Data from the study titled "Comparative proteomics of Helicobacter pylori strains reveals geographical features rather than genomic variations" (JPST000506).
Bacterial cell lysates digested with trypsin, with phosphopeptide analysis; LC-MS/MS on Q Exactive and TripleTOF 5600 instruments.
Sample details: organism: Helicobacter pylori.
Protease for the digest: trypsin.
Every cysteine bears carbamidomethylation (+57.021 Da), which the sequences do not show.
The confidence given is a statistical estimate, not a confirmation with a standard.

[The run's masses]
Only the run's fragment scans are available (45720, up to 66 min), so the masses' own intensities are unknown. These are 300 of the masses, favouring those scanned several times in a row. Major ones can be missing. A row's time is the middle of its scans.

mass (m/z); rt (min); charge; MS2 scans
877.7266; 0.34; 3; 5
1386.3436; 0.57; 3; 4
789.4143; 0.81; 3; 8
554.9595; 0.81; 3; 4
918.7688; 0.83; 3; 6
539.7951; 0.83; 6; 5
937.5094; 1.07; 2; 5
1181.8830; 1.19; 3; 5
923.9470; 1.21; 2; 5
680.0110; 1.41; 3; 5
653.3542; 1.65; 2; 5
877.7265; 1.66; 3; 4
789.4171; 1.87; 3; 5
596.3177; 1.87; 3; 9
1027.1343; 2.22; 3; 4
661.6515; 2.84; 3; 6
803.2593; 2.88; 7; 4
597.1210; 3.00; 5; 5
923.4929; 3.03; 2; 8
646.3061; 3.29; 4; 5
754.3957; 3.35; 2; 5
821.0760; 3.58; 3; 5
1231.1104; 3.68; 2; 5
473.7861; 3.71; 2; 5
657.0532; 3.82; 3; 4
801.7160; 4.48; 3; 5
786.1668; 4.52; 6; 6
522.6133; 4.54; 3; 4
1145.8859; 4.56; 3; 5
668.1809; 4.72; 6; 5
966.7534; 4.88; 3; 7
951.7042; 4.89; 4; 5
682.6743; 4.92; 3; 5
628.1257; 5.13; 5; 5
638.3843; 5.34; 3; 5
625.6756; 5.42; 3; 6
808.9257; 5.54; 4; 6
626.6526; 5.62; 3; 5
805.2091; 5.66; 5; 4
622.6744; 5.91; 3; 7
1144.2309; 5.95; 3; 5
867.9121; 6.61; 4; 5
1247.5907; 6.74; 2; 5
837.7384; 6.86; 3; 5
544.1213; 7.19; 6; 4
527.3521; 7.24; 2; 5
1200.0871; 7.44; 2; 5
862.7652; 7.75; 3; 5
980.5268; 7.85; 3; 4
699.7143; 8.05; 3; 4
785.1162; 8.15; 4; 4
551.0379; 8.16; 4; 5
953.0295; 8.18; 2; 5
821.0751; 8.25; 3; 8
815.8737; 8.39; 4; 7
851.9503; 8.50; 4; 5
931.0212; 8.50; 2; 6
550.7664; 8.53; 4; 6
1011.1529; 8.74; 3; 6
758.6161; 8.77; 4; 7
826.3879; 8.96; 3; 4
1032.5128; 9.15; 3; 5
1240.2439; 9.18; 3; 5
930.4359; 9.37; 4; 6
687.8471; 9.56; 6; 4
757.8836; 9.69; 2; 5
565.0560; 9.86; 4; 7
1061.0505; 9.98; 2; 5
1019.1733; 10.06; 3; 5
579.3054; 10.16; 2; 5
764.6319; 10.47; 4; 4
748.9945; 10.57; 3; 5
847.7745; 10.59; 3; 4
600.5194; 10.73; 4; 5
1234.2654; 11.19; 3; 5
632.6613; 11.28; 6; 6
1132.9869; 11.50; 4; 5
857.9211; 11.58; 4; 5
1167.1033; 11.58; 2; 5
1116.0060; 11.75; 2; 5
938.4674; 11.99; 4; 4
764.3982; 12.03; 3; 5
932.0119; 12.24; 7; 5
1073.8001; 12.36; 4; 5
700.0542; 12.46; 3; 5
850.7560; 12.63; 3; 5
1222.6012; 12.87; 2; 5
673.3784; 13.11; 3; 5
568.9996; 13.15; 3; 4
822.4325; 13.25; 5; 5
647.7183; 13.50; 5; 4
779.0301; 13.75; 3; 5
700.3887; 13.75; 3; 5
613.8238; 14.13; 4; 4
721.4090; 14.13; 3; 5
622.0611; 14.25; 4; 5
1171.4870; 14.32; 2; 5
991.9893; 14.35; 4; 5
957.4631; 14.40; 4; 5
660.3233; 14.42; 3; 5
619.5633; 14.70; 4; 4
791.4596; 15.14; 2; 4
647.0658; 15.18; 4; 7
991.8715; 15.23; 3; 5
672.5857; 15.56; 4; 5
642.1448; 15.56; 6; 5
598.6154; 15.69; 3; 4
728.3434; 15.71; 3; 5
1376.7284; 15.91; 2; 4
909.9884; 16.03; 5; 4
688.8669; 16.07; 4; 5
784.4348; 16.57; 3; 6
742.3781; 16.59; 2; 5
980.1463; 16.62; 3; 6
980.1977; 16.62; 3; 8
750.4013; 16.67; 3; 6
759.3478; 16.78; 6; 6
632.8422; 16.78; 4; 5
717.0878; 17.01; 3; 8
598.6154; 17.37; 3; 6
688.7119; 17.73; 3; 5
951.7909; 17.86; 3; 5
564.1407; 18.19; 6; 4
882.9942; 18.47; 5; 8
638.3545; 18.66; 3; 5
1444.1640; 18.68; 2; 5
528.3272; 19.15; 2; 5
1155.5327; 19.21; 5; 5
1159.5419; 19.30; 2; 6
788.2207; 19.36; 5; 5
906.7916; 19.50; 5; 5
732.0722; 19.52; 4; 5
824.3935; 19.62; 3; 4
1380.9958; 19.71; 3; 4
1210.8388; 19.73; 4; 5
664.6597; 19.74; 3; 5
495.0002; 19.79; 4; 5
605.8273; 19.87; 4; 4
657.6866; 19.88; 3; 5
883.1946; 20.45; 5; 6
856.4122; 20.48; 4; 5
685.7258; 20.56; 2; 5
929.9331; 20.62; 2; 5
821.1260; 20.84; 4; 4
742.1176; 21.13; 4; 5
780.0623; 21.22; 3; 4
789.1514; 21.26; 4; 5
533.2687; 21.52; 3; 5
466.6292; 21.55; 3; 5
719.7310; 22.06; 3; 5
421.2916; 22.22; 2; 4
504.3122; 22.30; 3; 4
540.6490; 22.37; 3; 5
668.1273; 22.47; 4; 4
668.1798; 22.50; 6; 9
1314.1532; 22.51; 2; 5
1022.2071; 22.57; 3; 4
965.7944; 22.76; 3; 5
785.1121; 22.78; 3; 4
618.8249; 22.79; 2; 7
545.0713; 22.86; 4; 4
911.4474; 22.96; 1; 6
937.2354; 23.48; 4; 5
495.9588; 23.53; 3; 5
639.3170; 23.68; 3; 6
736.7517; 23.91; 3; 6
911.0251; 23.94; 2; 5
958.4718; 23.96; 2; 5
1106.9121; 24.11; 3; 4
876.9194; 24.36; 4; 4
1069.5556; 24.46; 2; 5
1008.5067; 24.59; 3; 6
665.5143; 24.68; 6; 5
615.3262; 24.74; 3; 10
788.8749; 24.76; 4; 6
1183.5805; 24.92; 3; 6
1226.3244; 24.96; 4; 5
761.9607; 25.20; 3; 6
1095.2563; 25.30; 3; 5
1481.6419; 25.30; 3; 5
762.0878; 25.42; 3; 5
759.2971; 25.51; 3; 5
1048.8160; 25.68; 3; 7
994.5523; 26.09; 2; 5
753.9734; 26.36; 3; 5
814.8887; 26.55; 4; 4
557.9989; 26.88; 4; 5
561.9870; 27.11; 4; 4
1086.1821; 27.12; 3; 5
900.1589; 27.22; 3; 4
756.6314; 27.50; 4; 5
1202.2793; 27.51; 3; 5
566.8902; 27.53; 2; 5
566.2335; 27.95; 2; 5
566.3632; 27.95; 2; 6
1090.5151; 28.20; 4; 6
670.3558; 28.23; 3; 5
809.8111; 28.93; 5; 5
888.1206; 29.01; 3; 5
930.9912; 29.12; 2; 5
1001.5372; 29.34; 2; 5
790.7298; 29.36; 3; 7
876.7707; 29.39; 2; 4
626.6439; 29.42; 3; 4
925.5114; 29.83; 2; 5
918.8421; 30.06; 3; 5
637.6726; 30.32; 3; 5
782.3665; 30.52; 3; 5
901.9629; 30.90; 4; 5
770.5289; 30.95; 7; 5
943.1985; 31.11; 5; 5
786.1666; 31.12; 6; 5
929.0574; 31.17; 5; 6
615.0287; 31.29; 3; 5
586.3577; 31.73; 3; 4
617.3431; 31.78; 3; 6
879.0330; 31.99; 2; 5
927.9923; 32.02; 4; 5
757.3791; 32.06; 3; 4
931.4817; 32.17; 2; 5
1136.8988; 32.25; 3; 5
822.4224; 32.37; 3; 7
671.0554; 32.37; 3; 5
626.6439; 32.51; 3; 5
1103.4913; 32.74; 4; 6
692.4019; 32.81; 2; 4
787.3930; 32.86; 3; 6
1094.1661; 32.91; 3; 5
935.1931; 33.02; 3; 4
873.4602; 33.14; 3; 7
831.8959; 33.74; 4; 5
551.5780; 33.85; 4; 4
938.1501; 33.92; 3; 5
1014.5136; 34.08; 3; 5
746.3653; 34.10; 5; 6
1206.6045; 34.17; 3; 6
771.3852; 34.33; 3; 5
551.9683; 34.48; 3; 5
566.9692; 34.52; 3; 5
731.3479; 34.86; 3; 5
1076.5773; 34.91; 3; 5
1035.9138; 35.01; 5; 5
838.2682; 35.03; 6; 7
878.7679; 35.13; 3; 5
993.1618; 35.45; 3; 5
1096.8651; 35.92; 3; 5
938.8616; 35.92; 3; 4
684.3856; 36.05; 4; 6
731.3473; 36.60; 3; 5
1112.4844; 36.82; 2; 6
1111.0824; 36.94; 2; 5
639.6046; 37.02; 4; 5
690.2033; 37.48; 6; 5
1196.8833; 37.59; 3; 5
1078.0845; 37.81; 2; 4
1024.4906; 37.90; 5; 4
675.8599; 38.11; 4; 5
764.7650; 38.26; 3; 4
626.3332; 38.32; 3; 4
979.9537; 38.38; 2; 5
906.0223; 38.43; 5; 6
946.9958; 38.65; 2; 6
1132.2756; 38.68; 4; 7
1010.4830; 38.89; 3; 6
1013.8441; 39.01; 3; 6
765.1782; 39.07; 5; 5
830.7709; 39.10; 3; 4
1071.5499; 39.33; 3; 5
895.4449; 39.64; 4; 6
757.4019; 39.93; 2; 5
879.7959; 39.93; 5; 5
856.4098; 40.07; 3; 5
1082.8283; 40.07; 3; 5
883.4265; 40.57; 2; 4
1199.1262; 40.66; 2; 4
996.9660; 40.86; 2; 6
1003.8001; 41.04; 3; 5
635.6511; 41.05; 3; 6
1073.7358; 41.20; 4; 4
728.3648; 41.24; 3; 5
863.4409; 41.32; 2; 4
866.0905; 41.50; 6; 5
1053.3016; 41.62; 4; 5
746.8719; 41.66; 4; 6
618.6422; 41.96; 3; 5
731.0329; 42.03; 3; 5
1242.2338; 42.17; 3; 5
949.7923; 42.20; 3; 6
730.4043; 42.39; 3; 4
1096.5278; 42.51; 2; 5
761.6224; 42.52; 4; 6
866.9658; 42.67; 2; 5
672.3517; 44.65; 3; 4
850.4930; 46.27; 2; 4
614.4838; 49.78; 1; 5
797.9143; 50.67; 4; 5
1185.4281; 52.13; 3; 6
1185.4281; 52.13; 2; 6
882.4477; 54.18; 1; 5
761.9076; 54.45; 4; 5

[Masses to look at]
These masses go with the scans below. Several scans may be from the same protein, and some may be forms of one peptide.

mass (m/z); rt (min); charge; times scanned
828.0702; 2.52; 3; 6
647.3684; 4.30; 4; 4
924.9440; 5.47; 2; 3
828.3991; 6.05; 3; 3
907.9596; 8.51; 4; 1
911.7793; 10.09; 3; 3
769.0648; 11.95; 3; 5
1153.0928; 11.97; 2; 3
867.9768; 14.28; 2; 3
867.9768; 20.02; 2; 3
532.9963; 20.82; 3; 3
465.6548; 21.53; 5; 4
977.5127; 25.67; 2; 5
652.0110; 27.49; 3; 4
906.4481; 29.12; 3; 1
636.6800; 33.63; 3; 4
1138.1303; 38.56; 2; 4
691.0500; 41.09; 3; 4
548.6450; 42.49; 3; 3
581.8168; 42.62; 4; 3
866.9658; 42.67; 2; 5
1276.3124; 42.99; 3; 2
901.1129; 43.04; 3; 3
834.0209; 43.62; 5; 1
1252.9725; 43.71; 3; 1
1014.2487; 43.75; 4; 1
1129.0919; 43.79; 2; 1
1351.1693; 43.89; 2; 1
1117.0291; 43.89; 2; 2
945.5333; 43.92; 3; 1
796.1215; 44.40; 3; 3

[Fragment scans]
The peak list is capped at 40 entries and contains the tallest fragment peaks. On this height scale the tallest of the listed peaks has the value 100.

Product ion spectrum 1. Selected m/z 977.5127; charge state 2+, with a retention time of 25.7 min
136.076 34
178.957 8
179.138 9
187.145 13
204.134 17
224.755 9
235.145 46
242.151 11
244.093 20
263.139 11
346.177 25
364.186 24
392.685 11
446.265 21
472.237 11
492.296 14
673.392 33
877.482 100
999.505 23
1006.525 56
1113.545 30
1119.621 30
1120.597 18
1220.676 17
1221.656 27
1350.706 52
Best hit: YVTLQETLEGFGGILEGK
Estimated probability: 99%
Runners-up: n/a
Source protein: ATP synthase subunit beta (atpD, P55988)
Fragment ions: 877.482 is y9; 1006.525 is y10; 235.145 is a2; 136.076 is Y immonium; 673.392 is y7; 1119.621 is y11; 346.177 is b3-H2O; 364.186 is b3; 446.265 is y4; 204.134 is y2; 1220.676 is y12; 263.139 is b2; 242.151 is int(LQ)

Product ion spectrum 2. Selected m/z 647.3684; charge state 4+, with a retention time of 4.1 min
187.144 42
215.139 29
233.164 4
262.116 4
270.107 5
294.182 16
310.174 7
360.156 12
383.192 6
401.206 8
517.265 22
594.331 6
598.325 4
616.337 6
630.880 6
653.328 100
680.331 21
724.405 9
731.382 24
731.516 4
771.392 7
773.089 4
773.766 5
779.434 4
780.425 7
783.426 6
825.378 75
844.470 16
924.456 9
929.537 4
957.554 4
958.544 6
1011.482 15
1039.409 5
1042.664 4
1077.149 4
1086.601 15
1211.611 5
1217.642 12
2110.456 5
Best hit: VGLFGGAGVGKTVIIMELIHNVAYK
Estimated probability: 90%
Runners-up: n/a
Source protein: ATP synthase subunit beta (atpD, P55988)
Fragment ions: 731.382 is y6; 844.470 is y7; 1086.601 is y9; 1217.642 is y10; 310.174 is y2; 594.331 is y5; 773.089 is y22^3; 957.554 is y8

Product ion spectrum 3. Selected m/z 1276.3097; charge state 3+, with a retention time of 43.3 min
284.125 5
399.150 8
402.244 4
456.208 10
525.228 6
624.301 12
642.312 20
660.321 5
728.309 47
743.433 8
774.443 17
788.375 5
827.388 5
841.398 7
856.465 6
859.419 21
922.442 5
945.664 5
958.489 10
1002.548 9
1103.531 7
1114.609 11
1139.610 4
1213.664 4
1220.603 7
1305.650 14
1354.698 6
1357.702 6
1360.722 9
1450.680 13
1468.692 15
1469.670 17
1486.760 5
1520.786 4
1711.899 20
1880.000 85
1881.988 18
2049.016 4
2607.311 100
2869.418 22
Best hit: N(+0.98)GSITSVQAVYVPADDLTDPAPASVFAHLDATTVLNR
Estimated probability: 90%
Runners-up: n/a
Source protein: ATP synthase subunit beta (atpD, P55988)
Fragment ions: 2607.311 is y25; 1880.000 is y18; 2869.418 is y27; 859.419 is b9; 642.312 is b7-H2O; 1711.899 is y16; 774.443 is y7; 456.208 is b5-H2O; 958.489 is b10; 1002.548 is y9; 399.150 is int(PADD); 1220.603 is b12; 1103.531 is b11-H2O; 841.398 is b9-H2O; 856.465 is y16^2; 1357.702 is y12; 660.321 is b7; 788.375 is b8; 284.125 is int(PAD); 402.244 is y3; 1139.610 is y10

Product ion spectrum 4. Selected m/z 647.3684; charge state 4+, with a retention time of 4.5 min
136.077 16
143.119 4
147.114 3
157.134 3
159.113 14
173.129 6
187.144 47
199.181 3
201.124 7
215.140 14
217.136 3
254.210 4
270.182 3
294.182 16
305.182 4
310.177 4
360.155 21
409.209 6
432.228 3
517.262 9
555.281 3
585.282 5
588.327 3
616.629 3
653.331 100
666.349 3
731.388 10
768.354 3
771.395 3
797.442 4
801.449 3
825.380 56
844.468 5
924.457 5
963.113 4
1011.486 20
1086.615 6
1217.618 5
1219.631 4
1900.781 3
The same precursor as scan 2 and at about the same time. The peaks in common include scan 2's y2, y6, y7, y9 and y10.
Best hit: VGLFGGAGVGKTVIIMELIHNVAYK
Estimated probability: 90%
Runners-up: n/a
Source protein: ATP synthase subunit beta (atpD, P55988)
Fragment ions: 136.077 is Y immonium; 731.388 is y6; 1086.615 is y9; 1217.618 is y10; 844.468 is y7; 310.177 is y2; 797.442 is b10-H2O; 147.114 is y1; 270.182 is b3
Looks chimeric with: TLIDATLSLSVGDPFDFK [z=3] - 215.140 is b2; 294.182 is y2; 409.209 is y3; 653.331 is y5; 768.354 is y6; 825.380 is y7; 1011.486 is y9

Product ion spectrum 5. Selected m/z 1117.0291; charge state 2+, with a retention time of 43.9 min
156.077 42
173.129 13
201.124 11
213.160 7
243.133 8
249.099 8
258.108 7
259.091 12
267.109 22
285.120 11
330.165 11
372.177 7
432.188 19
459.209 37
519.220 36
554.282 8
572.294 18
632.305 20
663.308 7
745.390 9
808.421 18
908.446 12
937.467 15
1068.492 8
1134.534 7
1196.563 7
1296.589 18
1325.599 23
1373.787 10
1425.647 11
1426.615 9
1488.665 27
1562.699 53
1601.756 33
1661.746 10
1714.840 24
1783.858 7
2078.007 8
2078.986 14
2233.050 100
Best hit: SIEEIVHEMQEYILSFEH
Estimated probability: 99%
Runners-up: n/a
Source protein: a variant or close relative of Adenylate kinase (adk, A0A1Q9J9V1)
Fragment ions: 2233.050 is parent; 1562.699 is y12; 156.077 is y1; 459.209 is b4; 519.220 is y4; 1601.756 is b13; 1488.665 is b12; 1714.840 is b14; 1325.599 is b11; 267.109 is y2-H2O; 632.305 is y5; 432.188 is y3; 1296.589 is y10; 572.294 is b5; 808.421 is b7; 937.467 is b8; 173.129 is a2; 259.091 is int(EE); 908.446 is y7; 285.120 is y2; 201.124 is b2; 1425.647 is y11; 330.165 is b3; 1661.746 is y13; 745.390 is y6; 1068.492 is b9; 554.282 is b5-H2O; 243.133 is int(IE); 372.177 is int(IEE); 663.308 is b11^2; 1196.563 is b10; 1783.858 is b15-H2O; 213.160 is int(IV); 258.108 is int(QE)

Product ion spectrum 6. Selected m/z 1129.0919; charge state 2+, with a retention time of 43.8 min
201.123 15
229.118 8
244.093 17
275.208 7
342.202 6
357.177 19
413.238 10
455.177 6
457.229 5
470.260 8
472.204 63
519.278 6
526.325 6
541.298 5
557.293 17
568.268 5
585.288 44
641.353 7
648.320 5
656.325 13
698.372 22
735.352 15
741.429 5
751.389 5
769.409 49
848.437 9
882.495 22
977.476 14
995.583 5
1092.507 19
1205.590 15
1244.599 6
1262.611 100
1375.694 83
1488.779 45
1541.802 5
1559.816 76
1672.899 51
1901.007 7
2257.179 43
Best hit: DLQDIIAILGLDELSEEDKK
Estimated probability: 99%
Runners-up: n/a
Source protein: ATP synthase subunit beta (atpD, P55988)
Fragment ions: 1262.611 is y11; 1375.694 is y12; 1559.816 is y14; 472.204 is b4; 1672.899 is y15; 769.409 is b7; 1488.779 is y13; 585.288 is b5; 2257.179 is parent; 882.495 is b8; 698.372 is b6; 357.177 is b3; 1092.507 is y9; 557.293 is a5; 244.093 is int(QD); 735.352 is y6; 201.123 is a2; 1205.590 is y10; 977.476 is y8; 413.238 is int(DIIA); 848.437 is y7; 229.118 is b2; 470.260 is int(LQDI); 275.208 is y2; 1901.007 is y17; 1244.599 is y11-H2O; 342.202 is int(DII); 455.177 is b4-NH3; 519.278 is y4; 1541.802 is y14-H2O; 995.583 is b9; 648.320 is y5

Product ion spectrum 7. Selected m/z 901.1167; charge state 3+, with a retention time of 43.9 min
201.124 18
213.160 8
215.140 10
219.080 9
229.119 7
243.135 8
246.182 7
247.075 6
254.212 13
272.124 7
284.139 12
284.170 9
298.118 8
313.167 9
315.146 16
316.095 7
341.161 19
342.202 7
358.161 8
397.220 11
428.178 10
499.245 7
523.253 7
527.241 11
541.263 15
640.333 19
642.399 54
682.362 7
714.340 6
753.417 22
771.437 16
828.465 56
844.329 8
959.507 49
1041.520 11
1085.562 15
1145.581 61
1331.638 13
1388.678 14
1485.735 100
Best hit: IVSADATIWQMPGWWMGEPWIVK
Estimated probability: 99%
Runners-up: n/a
Source protein: Flavodoxin family protein (EGW01_04345, A0A2A6VXM2)
Fragment ions: 1485.735 is y12; 1145.581 is y9; 828.465 is y7; 642.399 is y5; 959.507 is y8; 753.417 is b8-H2O; 640.333 is b7-H2O; 341.161 is int(PGW); 315.146 is int(WQ); 771.437 is b8; 1085.562 is b10; 1388.678 is y11; 1331.638 is y10; 284.139 is int(PW); 397.220 is int(PWI); 527.241 is int(PGWW); 215.140 is int(TI); 213.160 is b2; 246.182 is y2

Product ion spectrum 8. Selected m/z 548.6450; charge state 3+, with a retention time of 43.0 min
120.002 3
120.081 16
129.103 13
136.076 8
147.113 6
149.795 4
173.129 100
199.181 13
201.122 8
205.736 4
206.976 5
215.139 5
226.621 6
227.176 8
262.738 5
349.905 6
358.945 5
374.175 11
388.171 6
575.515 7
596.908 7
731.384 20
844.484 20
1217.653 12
Relative to scan 2, this peptide measures about 942.53 Da lighter. The peaks in common include that scan's y6, y7 and y10.
Best hit: TVIIMELIHNVAYK
Estimated probability: 90%
Runners-up: n/a
Source protein: ATP synthase subunit beta (atpD, P55988)
Fragment ions: 173.129 is a2; 844.484 is y7; 731.384 is y6; 129.103 is y1-H2O; 199.181 is int(II-CO); 1217.653 is y10; 374.175 is int(IME); 201.122 is b2; 136.076 is Y immonium; 227.176 is int(II); 147.113 is y1

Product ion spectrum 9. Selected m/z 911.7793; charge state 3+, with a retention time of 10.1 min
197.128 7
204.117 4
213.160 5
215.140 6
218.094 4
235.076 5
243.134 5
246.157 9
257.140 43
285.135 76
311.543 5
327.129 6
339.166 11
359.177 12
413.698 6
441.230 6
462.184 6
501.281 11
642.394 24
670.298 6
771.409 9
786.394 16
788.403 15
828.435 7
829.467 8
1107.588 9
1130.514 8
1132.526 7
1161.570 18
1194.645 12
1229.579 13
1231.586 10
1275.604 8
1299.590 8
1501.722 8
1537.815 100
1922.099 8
Best hit: IVSADATIWQM(+15.99)PGWWM(+15.99)GEPWIVK
Estimated probability: 60%
Runners-up: n/a
Source protein: Flavodoxin family protein (EGW01_04345, A0A2A6VXM2), if the peptide is right
Fragment ions: 642.394 is y5; 1161.570 is y9; 1501.722 is y12; 213.160 is b2

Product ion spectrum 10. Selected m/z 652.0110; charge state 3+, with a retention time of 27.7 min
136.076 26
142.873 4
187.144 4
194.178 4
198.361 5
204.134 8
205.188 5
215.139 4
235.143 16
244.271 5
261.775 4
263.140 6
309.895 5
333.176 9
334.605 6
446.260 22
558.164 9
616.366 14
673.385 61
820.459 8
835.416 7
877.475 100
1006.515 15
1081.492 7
Same neutral mass as scan 1, at another charge, but 2 min later. Shared peaks include scan 1's b2, y2, y4, y7, y9 and y10.
Best hit: YVTLQETLEGFGGILEGK
Estimated probability: 99%
Runners-up: n/a
Source protein: ATP synthase subunit beta (atpD, P55988)
Fragment ions: 877.475 is y9; 673.385 is y7; 136.076 is Y immonium; 446.260 is y4; 235.143 is a2; 1006.515 is y10; 616.366 is y6; 333.176 is y3; 820.459 is y8; 204.134 is y2; 835.416 is b7; 263.140 is b2; 215.139 is int(TL); 187.144 is int(TL-CO)

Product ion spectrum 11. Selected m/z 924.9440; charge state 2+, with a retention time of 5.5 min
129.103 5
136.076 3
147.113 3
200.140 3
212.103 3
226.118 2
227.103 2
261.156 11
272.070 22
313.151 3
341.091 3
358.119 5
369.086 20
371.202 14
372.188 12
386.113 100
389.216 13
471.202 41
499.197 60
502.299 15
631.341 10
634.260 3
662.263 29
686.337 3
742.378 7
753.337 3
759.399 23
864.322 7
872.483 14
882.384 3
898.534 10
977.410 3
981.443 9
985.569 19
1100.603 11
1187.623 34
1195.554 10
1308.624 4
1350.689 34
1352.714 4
Best hit: CQ(-17.03)NLYSDLIQEIQNK
Estimated probability: 55%
Runners-up: CQN(-17.03)LYSDLIQEIQNK (confidence 20%)
Localization is not certain.
Source protein: Cag pathogenicity island protein (HP0527, Q75XH1), if the peptide is right
Fragment ions, taking the likeliest candidate: 386.113 is b3; 499.197 is b4; 471.202 is a4; 1350.689 is y11; 1187.623 is y10; 662.263 is b5; 759.399 is y6; 272.070 is b2; 369.086 is b3-NH3; 985.569 is y8; 502.299 is y4; 371.202 is y3-H2O; 872.483 is y7; 389.216 is y3; 372.188 is y3-NH3; 1100.603 is y9; 261.156 is y2; 631.341 is y5; 742.378 is y6-NH3; 864.322 is b7; 358.119 is a3; 129.103 is y1-H2O; 977.410 is b8; 147.113 is y1; 136.076 is Y immonium

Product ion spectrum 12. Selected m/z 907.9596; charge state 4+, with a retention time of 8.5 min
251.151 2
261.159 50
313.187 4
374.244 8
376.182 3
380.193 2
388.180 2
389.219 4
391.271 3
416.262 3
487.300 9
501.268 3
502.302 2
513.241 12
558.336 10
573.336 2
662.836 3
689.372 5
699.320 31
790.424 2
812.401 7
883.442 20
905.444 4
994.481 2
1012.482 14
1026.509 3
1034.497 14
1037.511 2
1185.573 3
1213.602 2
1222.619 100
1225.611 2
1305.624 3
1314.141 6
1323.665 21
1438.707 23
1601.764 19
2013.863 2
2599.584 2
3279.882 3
Best hit: LFLQASTQIAMTSHNLSALYDTPLEAIWHDNK
Estimated probability: 90%
Runners-up: n/a
Source protein: a variant or close relative of Probable iron chelatin transport ATP-binding protein HP_0888 (HP_0888, O05732)
Fragment ions: 1222.619 is y10; 261.159 is b2; 699.320 is y5; 1438.707 is y12; 1323.665 is y11; 883.442 is y7; 1601.764 is y13; 1012.482 is y8; 513.241 is y4; 374.244 is b3; 812.401 is y6; 1314.141 is y23^2; 389.219 is int(FLQ); 313.187 is int(LQA); 1305.624 is y23-NH3^2; 376.182 is y3; 502.302 is b4; 388.180 is int(QAST); 994.481 is y8-H2O; 573.336 is b5

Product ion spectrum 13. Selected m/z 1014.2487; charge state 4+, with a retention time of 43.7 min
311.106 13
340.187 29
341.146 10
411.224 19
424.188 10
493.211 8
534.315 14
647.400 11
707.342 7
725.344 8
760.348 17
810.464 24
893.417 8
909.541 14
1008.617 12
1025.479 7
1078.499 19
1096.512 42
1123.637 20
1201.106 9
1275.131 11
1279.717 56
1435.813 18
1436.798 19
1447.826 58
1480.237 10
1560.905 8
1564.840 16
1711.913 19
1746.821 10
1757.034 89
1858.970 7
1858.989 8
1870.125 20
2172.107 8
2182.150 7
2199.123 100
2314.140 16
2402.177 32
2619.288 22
Best hit: YM(+15.99)LSLTWNAPIEAFSDPNEFFEGVGVDVVYLHLHK
Estimated probability: 80%
Runners-up: YM(+15.99)LSLTWNAPIEAFNDPSEFFEGVGVDVVYLHLHK (confidence 20%)
The evidence is split between these peptides.
Source protein: a variant or close relative of Flavodoxin family protein (EGW01_04345, A0A2A6VXM2), if the peptide is right
Fragment ions, taking the likeliest candidate: 2199.123 is y19; 1279.717 is y11; 1096.512 is b9; 340.187 is int(PIE); 810.464 is y6; 2619.288 is y23; 1123.637 is y9; 411.224 is int(APIE); 1078.499 is b9-H2O; 1711.913 is y15; 1435.813 is y13; 2314.140 is y20; 1564.840 is y14; 909.541 is y7; 534.315 is y4; 311.106 is b2; 647.400 is y5; 341.146 is int(PNE); 424.188 is b3; 1201.106 is y21^2; 493.211 is b4-H2O; 725.344 is b6; 893.417 is b7-H2O; 1858.989 is y16; 1025.479 is b8; 707.342 is b6-H2O

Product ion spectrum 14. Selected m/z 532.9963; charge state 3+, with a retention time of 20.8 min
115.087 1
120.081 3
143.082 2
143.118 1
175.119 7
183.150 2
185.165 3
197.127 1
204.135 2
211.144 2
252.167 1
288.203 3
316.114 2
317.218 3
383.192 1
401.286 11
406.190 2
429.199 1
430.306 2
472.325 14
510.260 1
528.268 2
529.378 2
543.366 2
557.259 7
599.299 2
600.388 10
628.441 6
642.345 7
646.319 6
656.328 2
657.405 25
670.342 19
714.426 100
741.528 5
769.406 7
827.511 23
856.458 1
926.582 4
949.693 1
Best hit: LFEANAPLIVVLLGK
Estimated probability: 90%
Runners-up: n/a
Source protein: Uracil-DNA glycosylase (ung, A0AAW9KDP6)
Fragment ions: 646.319 is b6; 628.441 is y6; 741.528 is y7; 120.081 is F immonium; 317.218 is y3; 204.135 is y2; 529.378 is y5; 430.306 is y4; 856.458 is b8

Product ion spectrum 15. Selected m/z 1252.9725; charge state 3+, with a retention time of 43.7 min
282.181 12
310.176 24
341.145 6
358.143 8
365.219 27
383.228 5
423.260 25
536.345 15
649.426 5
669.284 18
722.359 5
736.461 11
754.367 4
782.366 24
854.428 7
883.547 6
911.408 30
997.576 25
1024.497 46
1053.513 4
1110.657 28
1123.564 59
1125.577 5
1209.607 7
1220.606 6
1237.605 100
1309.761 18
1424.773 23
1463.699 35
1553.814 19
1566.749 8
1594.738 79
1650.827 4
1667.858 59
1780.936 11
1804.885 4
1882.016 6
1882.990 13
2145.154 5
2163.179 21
Best hit: DLSSEHIEIVNPEMPLATINEDAQLNFSLIIYK
Estimated probability: 99%
Runners-up: n/a
Source protein: a variant or close relative of DNA-directed RNA polymerase subunit alpha (rpoA, Q9ZJT5)
Fragment ions: 1237.605 is b11; 1594.738 is b14; 1667.858 is y14; 1123.564 is b10; 1024.497 is b9; 1463.699 is b13; 911.408 is b8; 1110.657 is y9; 423.260 is y3; 997.576 is y8; 782.366 is b7; 310.176 is y2; 1424.773 is y12; 2163.179 is y19; 1553.814 is y13; 669.284 is b6; 1309.761 is y11; 536.345 is y4; 282.181 is int(PLA); 736.461 is y6; 1780.936 is y15; 358.143 is int(PEM); 1566.749 is a14; 1209.607 is a11; 341.145 is int(NPE); 1882.016 is y16; 2145.154 is y19-H2O; 383.228 is int(PLAT); 649.426 is y5; 1804.885 is b16; 1650.827 is y14-NH3

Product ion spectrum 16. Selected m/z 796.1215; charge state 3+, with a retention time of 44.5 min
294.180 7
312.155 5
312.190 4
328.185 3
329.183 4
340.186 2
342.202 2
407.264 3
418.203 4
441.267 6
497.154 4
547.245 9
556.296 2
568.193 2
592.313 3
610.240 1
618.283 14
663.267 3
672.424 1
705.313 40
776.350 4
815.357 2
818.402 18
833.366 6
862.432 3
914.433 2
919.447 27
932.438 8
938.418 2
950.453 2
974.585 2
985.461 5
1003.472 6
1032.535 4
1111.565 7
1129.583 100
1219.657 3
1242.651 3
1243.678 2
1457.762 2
Best hit: FTSQGELVPLEIVVETILSAIK
Estimated probability: 60%
Runners-up: n/a
Source protein: a variant or close relative of Adenylate kinase (adk, A0A1Q9J9V1), if the peptide is right
Fragment ions: 862.432 is b8

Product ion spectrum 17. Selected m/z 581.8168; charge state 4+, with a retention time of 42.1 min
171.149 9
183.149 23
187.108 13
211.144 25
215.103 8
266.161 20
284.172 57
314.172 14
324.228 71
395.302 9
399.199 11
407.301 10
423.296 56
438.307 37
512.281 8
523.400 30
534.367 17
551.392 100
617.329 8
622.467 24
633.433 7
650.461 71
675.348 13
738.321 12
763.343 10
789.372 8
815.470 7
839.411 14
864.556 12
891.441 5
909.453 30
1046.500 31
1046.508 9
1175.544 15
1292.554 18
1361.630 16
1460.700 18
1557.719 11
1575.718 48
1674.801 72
Best hit: KVPLLVVDVWEHAYYIDHK
Estimated probability: 99%
Runners-up: n/a
Source protein: Superoxide dismutase [Fe] (sodB, P43312)
Fragment ions: 551.392 is b5; 1674.801 is y13; 324.228 is int(PLL); 650.461 is b6; 284.172 is y2; 423.296 is int(VPLL); 1575.718 is y12; 438.307 is b4; 909.453 is y7; 523.400 is a5; 211.144 is b2-NH3; 622.467 is a6; 266.161 is y2-H2O; 1460.700 is y11; 534.367 is b5-NH3; 1361.630 is y10; 1175.544 is y9; 314.172 is int(VVD); 187.108 is int(VD-CO); 675.348 is y5; 864.556 is b8; 1557.719 is y12-H2O; 399.199 is y3; 1046.508 is y8; 215.103 is int(VD); 512.281 is y4; 633.433 is b6-NH3; 891.441 is y7-H2O

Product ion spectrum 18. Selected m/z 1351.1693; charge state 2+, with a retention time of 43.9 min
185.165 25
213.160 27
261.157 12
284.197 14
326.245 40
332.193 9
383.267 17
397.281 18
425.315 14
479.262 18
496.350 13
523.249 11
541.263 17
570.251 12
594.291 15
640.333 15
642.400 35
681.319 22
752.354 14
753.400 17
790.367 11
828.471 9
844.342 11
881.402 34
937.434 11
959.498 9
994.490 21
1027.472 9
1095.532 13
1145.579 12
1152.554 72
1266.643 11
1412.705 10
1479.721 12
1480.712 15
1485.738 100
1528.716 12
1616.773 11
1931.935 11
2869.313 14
The same neutral mass as scan 7, in a different charge state and at about the same time. Shared peaks include that scan's b2, y5, y7, y8, y9 and y12.
Best hit: IVSADATIWQMPGWWMGEPWIVK
Estimated probability: 90%
Runners-up: n/a
Source protein: Flavodoxin family protein (EGW01_04345, A0A2A6VXM2)
Fragment ions: 1485.738 is y12; 642.400 is y5; 213.160 is b2; 185.165 is a2; 753.400 is b8-H2O; 640.333 is b7-H2O; 1145.579 is y9; 1616.773 is y13; 828.471 is y7; 959.498 is y8

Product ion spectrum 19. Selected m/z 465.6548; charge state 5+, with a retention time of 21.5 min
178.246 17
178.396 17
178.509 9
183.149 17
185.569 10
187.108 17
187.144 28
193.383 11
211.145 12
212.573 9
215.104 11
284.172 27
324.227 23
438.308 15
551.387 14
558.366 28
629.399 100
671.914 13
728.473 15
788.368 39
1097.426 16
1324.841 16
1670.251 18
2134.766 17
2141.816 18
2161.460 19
The same neutral mass as scan 17, at another charge, but 21 min earlier. The peaks in common include that scan's b4, b5 and y2.
Best hit: KVPLLVVDVWEHAYYIDHK
Estimated probability: 60%
Runners-up: n/a
Source protein: Superoxide dismutase [Fe] (sodB, P43312), if the peptide is right
Fragment ions: 788.368 is y12^2; 284.172 is y2; 438.308 is b4; 551.387 is b5; 211.145 is b2-NH3

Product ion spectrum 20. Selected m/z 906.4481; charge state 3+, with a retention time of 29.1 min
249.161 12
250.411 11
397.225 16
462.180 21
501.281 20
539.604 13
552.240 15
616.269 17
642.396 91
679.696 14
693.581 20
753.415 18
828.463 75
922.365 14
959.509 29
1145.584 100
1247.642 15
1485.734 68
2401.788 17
Compared with scan 7, the neutral mass is about 15.99 Da heavier. The peaks in common include scan 7's y5, y7, y8, y9 and y12.
Best hit: IVSADATIWQM(+15.99)PGWWMGEPWIVK
Estimated probability: 60%
Runners-up: n/a
Source protein: Flavodoxin family protein (EGW01_04345, A0A2A6VXM2), if the peptide is right
Fragment ions: 1145.584 is y9; 642.396 is y5; 828.463 is y7; 1485.734 is y12; 959.509 is y8; 462.180 is int(WQM(+15.99)); 753.415 is b8-H2O; 397.225 is int(PWI)

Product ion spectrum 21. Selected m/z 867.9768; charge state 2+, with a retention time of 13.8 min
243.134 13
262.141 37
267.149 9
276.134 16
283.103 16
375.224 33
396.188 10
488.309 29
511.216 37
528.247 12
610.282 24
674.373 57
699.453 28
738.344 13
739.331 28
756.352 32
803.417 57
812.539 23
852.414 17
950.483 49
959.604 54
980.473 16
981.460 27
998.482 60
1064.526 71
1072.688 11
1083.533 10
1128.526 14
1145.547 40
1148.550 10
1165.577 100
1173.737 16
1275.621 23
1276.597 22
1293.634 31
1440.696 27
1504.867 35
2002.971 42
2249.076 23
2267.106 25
Best hit: ETPSM(+15.99)TLFIALNLIR
Estimated probability: 90%
Runners-up: n/a
Source protein: Fumarate reductase iron-sulfur subunit (frdB, Q9ZMP1)
Fragment ions: 959.604 is y8; 1504.867 is y13; 699.453 is y6; 812.539 is y7; 1173.737 is y10; 1072.688 is y9

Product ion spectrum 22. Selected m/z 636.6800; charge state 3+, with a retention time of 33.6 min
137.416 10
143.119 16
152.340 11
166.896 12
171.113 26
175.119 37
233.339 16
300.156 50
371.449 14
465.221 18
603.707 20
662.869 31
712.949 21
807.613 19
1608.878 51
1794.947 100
Best hit: LGEIGDIRDILIYFDR
Estimated probability: 90%
Runners-up: n/a
Source protein: HaeIII family restriction endonuclease (HGK51_04155, A0ABD7CDD4)
Fragment ions: 1794.947 is y15; 1608.878 is y13; 300.156 is b3; 175.119 is y1; 171.113 is b2; 143.119 is a2

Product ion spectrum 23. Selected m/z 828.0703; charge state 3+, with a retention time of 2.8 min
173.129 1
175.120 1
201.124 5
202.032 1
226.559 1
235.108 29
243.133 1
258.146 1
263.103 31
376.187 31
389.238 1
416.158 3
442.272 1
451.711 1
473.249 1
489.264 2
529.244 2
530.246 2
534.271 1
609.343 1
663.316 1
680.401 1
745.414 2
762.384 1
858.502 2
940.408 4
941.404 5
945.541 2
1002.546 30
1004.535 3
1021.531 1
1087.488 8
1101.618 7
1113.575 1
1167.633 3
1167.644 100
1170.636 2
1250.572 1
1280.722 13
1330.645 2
Best hit: YDHIPENAFYMVGSIQEVLEK
Estimated probability: 99%
Runners-up: n/a
Source protein: ATP synthase subunit beta (atpD, P55988)
Fragment ions: 1002.546 is y9; 1087.488 is b9; 1101.618 is y10; 940.408 is b8; 416.158 is b3; 945.541 is y8; 858.502 is y7; 529.244 is b4; 745.414 is y6; 1250.572 is b10; 389.238 is y3; 258.146 is y2-H2O
Looks chimeric with: DFILPSFGVYASLVK [z=2] - 263.103 is b2; 376.187 is b3; 680.401 is y6; 1167.644 is y11; 1280.722 is y12

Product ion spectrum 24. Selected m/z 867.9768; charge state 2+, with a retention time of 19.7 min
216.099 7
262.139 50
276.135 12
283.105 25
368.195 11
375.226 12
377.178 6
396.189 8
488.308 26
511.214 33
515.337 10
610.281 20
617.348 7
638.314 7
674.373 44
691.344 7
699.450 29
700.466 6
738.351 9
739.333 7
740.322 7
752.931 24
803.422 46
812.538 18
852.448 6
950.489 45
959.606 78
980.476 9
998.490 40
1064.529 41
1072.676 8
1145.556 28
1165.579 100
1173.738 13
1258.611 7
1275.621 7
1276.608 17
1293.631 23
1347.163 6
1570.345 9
The same precursor as scan 21, but 6 min later. Shared peaks include that scan's y6, y7, y8, y9 and y10.
Best hit: ETPSM(+15.99)TLFIALNLIR
Estimated probability: 99%
Runners-up: n/a
Source protein: Fumarate reductase iron-sulfur subunit (frdB, Q9ZMP1)
Fragment ions: 959.606 is y8; 699.450 is y6; 752.931 is y13^2; 812.538 is y7; 1173.738 is y10; 515.337 is y4; 1072.676 is y9

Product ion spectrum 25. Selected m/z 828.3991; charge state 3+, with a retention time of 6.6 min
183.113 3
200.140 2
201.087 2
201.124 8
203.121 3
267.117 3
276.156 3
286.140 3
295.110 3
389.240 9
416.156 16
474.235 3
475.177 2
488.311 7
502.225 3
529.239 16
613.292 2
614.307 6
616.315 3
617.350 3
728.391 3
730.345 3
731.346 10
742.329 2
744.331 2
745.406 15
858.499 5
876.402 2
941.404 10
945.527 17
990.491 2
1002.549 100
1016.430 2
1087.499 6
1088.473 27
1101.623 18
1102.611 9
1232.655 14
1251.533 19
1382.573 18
Compared with scan 23, this peptide measures about 0.99 Da heavier. Shared peaks include scan 23's b3, b4, y3, y6, y7, y8, y9 and y10. Shifted by that mass: that scan's b8 to 941.404, b9 to 1088.473, b10 to 1251.533.
Best hit: YDHIPEN(+0.98)AFYMVGSIQEVLEK
Estimated probability: 95%
Runners-up: n/a
Source protein: ATP synthase subunit beta (atpD, P55988)
Fragment ions: 1002.549 is y9; 1088.473 is b9; 1251.533 is b10; 1101.623 is y10; 1382.573 is b11; 945.527 is y8; 416.156 is b3; 529.239 is b4; 745.406 is y6; 1232.655 is y11; 941.404 is b8; 389.240 is y3; 201.124 is int(SI); 488.311 is y4; 858.499 is y7; 617.350 is y5; 276.156 is y2; 728.391 is y6-NH3; 267.117 is int(YM-CO); 183.113 is int(SI-H2O); 295.110 is int(YM)

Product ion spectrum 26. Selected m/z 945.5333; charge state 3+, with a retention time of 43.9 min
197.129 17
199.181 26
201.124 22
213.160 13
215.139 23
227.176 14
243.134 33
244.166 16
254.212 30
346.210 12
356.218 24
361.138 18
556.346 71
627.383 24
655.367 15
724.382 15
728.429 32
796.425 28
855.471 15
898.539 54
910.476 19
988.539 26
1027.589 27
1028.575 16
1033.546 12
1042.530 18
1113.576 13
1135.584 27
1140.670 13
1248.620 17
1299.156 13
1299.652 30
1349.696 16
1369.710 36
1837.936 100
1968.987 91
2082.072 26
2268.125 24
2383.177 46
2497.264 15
Best hit: LLEDALSLEEAGAGLLVLEGITAPIAQK
Estimated probability: 90%
Runners-up: n/a
Source protein: a variant or close relative of 3-methyl-2-oxobutanoate hydroxymethyltransferase (panB, O25698)
Fragment ions: 556.346 is y5; 898.539 is y9; 1369.710 is b14; 728.429 is y7; 1027.589 is y10; 199.181 is a2; 627.383 is y6; 356.218 is b3; 655.367 is b6; 724.382 is b7-H2O; 855.471 is b8; 227.176 is b2; 1140.670 is y11; 1113.576 is b10; 346.210 is y3

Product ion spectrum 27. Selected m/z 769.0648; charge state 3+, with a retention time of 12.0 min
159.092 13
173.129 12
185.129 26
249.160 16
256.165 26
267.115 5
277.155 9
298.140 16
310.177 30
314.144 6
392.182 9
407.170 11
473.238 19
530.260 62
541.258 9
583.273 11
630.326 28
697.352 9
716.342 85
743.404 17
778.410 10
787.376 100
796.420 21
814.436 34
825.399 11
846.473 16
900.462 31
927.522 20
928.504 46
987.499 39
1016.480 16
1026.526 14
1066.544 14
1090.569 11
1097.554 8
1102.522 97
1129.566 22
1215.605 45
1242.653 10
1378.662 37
Best hit: ALALDSGSVLYLDSLAWGYYK
Estimated probability: 99%
Runners-up: n/a
Source protein: ATP-dependent nuclease subunit B (HK440_02265, A0AAE7DTI2)
Fragment ions: 787.376 is y6; 1102.522 is y9; 716.342 is y5; 530.260 is y4; 1215.605 is y10; 987.499 is y8; 1378.662 is y11; 814.436 is b9; 900.462 is y7; 310.177 is y2; 256.165 is b3; 185.129 is b2; 796.420 is b9-H2O; 927.522 is b10; 473.238 is y3; 249.160 is int(LY-CO); 159.092 is W immonium; 407.170 is int(WGY); 1090.569 is b11; 697.352 is b8-H2O; 392.182 is int(YLD); 277.155 is int(LY)

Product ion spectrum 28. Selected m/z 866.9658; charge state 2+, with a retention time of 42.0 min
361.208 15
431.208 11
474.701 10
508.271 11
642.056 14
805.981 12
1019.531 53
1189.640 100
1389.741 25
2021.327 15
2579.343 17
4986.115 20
Best hit: TLESLGLEVDTTIVDK
Estimated probability: 90%
Runners-up: n/a
Source protein: Flavodoxin family protein (EGW01_04345, A0A2A6VXM2)
Fragment ions: 1189.640 is y11; 1019.531 is y9; 1389.741 is y13; 361.208 is y3; 431.208 is b4

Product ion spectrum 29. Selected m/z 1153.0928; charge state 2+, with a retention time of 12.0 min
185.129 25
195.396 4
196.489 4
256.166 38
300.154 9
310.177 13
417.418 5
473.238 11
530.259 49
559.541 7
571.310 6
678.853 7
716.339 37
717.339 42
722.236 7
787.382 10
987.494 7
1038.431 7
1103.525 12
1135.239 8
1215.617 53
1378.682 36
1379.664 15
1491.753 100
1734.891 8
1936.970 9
Same neutral mass as scan 27, in a different charge state and at about the same time. Recurring here: scan 27's y2, y3, y4, y5, y6, y8, y10 and y11.
Best hit: ALALDSGSVLYLDSLAWGYYK
Estimated probability: 99%
Runners-up: n/a
Source protein: ATP-dependent nuclease subunit B (HK440_02265, A0AAE7DTI2)
Fragment ions: 1491.753 is y12; 1215.617 is y10; 530.259 is y4; 256.166 is b3; 716.339 is y5; 1378.682 is y11; 185.129 is b2; 310.177 is y2; 473.238 is y3; 787.382 is y6; 1936.970 is y17; 300.154 is int(ALD); 1734.891 is y15; 987.494 is y8; 571.310 is b6

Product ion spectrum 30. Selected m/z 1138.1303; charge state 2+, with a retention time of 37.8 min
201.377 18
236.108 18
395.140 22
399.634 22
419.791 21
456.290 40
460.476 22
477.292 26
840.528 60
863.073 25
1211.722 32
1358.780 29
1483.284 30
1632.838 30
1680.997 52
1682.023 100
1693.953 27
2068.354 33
Best hit: SIYACPILFLQEGILTPIAR
Estimated probability: 60%
Runners-up: n/a
Source protein: CTP synthase (pyrG, Q9ZM99), if the peptide is right
Fragment ions: 840.528 is y8; 1680.997 is y15; 456.290 is y4; 395.140 is int(YAC)

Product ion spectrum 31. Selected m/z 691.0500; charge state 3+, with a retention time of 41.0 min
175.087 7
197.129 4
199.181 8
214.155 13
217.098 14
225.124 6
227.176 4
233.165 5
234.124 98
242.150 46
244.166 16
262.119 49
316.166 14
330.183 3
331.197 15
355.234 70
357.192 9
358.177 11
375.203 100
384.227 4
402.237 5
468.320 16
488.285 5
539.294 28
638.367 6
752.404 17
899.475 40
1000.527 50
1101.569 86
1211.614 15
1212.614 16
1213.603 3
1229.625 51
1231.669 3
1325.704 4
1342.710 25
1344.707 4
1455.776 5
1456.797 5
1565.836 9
Best hit: NFLLQILQTQFNAHASPK with an M+1 precursor
Estimated probability: 90%
Runners-up: n/a
Fragment ions: 375.203 is b3; 234.124 is a2; 355.234 is int(LLQ); 262.119 is b2; 539.294 is y5; 468.320 is int(LLQI); 244.166 is y2; 331.197 is y3; 358.177 is b3-NH3; 357.192 is b3-H2O; 488.285 is b4; 402.237 is y4; 384.227 is y4-H2O

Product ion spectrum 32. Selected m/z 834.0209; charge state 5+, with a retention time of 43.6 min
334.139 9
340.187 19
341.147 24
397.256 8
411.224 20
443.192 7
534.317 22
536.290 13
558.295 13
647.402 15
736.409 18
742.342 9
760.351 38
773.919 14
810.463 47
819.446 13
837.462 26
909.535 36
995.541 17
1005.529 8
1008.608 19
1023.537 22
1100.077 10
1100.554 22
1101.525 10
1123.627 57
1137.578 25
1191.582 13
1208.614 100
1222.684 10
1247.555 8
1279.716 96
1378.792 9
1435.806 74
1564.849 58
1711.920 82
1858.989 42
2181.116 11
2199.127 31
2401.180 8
Best hit: KYMLSLTWNAPIEAFSDPNEFFEGVGVDVVYLHLHK
Estimated probability: 95%
Runners-up: n/a
Source protein: a variant or close relative of Flavodoxin family protein (EGW01_04345, A0A2A6VXM2)
Fragment ions: 1208.614 is b10; 1279.716 is y11; 1711.920 is y15; 1435.806 is y13; 1564.849 is y14; 1123.627 is y9; 810.463 is y6; 1858.989 is y16; 909.535 is y7; 2199.127 is y19; 837.462 is b7; 1137.578 is b9; 341.147 is int(PNE); 1023.537 is b8; 534.317 is y4; 411.224 is int(APIE); 340.187 is int(PIE); 1008.608 is y8; 736.409 is b6; 995.541 is a8; 647.402 is y5; 773.919 is y14-H2O^2; 1191.582 is b10-NH3; 536.290 is b4; 819.446 is b7-H2O; 558.295 is int(PIEAF); 2181.116 is y19-H2O; 1222.684 is y10; 1100.077 is y19^2; 1378.792 is y12; 334.139 is int(FEG); 2401.180 is y21; 1005.529 is b8-H2O; 397.256 is y3

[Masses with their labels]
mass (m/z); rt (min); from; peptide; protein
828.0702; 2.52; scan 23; YDHIPENAFYMVGSIQEVLEK; atpD
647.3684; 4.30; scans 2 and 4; VGLFGGAGVGKTVIIMELIHNVAYK; atpD
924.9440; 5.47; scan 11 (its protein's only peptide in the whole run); CQ(-17.03)NLYSDLIQEIQNK (uncertain); Cag pathogenicity island protein (Q75XH1), if the peptide is right (rests on one peptide)
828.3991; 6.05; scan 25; YDHIPEN(+0.98)AFYMVGSIQEVLEK; atpD
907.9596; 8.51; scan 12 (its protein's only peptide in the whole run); LFLQASTQIAMTSHNLSALYDTPLEAIWHDNK; a variant or close relative of HP_0888 (rests on one peptide)
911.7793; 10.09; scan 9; IVSADATIWQM(+15.99)PGWWM(+15.99)GEPWIVK (uncertain); Flavodoxin family protein (A0A2A6VXM2), if the peptide is right
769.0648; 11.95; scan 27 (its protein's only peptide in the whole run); ALALDSGSVLYLDSLAWGYYK; ATP-dependent nuclease subunit B (A0AAE7DTI2) (rests on one peptide)
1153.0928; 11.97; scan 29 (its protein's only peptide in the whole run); ALALDSGSVLYLDSLAWGYYK; ATP-dependent nuclease subunit B (A0AAE7DTI2) (rests on one peptide)
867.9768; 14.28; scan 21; ETPSM(+15.99)TLFIALNLIR; frdB
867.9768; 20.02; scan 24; ETPSM(+15.99)TLFIALNLIR; frdB
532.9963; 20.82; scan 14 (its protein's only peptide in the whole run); LFEANAPLIVVLLGK; ung (rests on one peptide)
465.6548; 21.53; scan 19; KVPLLVVDVWEHAYYIDHK (uncertain); sodB, if the peptide is right
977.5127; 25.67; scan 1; YVTLQETLEGFGGILEGK; atpD
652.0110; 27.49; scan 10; YVTLQETLEGFGGILEGK; atpD
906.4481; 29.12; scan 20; IVSADATIWQM(+15.99)PGWWMGEPWIVK (uncertain); Flavodoxin family protein (A0A2A6VXM2), if the peptide is right
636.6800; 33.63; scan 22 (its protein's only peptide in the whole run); LGEIGDIRDILIYFDR; HaeIII family restriction endonuclease (A0ABD7CDD4) (rests on one peptide)
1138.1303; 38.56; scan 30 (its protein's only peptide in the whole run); SIYACPILFLQEGILTPIAR (uncertain); pyrG, if the peptide is right (rests on one peptide)
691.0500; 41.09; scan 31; NFLLQILQTQFNAHASPK with an M+1 precursor; -
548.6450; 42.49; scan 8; TVIIMELIHNVAYK; atpD
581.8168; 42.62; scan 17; KVPLLVVDVWEHAYYIDHK; sodB
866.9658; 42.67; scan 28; TLESLGLEVDTTIVDK; Flavodoxin family protein (A0A2A6VXM2)
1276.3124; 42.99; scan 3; N(+0.98)GSITSVQAVYVPADDLTDPAPASVFAHLDATTVLNR; atpD
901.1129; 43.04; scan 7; IVSADATIWQMPGWWMGEPWIVK; Flavodoxin family protein (A0A2A6VXM2)
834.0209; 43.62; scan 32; KYMLSLTWNAPIEAFSDPNEFFEGVGVDVVYLHLHK; a variant or close relative of Flavodoxin family protein (A0A2A6VXM2)
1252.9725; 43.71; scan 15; DLSSEHIEIVNPEMPLATINEDAQLNFSLIIYK; a variant or close relative of rpoA
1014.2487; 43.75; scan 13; YM(+15.99)LSLTWNAPIEAFSDPNEFFEGVGVDVVYLHLHK (uncertain); a variant or close relative of Flavodoxin family protein (A0A2A6VXM2), if the peptide is right
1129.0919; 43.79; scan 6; DLQDIIAILGLDELSEEDKK; atpD
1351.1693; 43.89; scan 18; IVSADATIWQMPGWWMGEPWIVK; Flavodoxin family protein (A0A2A6VXM2)
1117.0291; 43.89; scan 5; SIEEIVHEMQEYILSFEH; a variant or close relative of adk
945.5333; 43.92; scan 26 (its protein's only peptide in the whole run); LLEDALSLEEAGAGLLVLEGITAPIAQK; a variant or close relative of panB (rests on one peptide)
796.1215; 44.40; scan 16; FTSQGELVPLEIVVETILSAIK (uncertain); a variant or close relative of adk, if the peptide is right

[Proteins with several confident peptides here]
- Scans 1, 2, 3, 4, 6, 8, 10, 23 and 25: 6 peptides of ATP synthase subunit beta (atpD, P55988). These scans cover residues 151-175, 294-330, 376-395 and 424-462 of its 469 residues.
- Scans 7, 18, 28 and 32: 3 peptides of Flavodoxin family protein (EGW01_04345, A0A2A6VXM2) or of its close relatives. Scans 9, 13 and 20 may belong here too.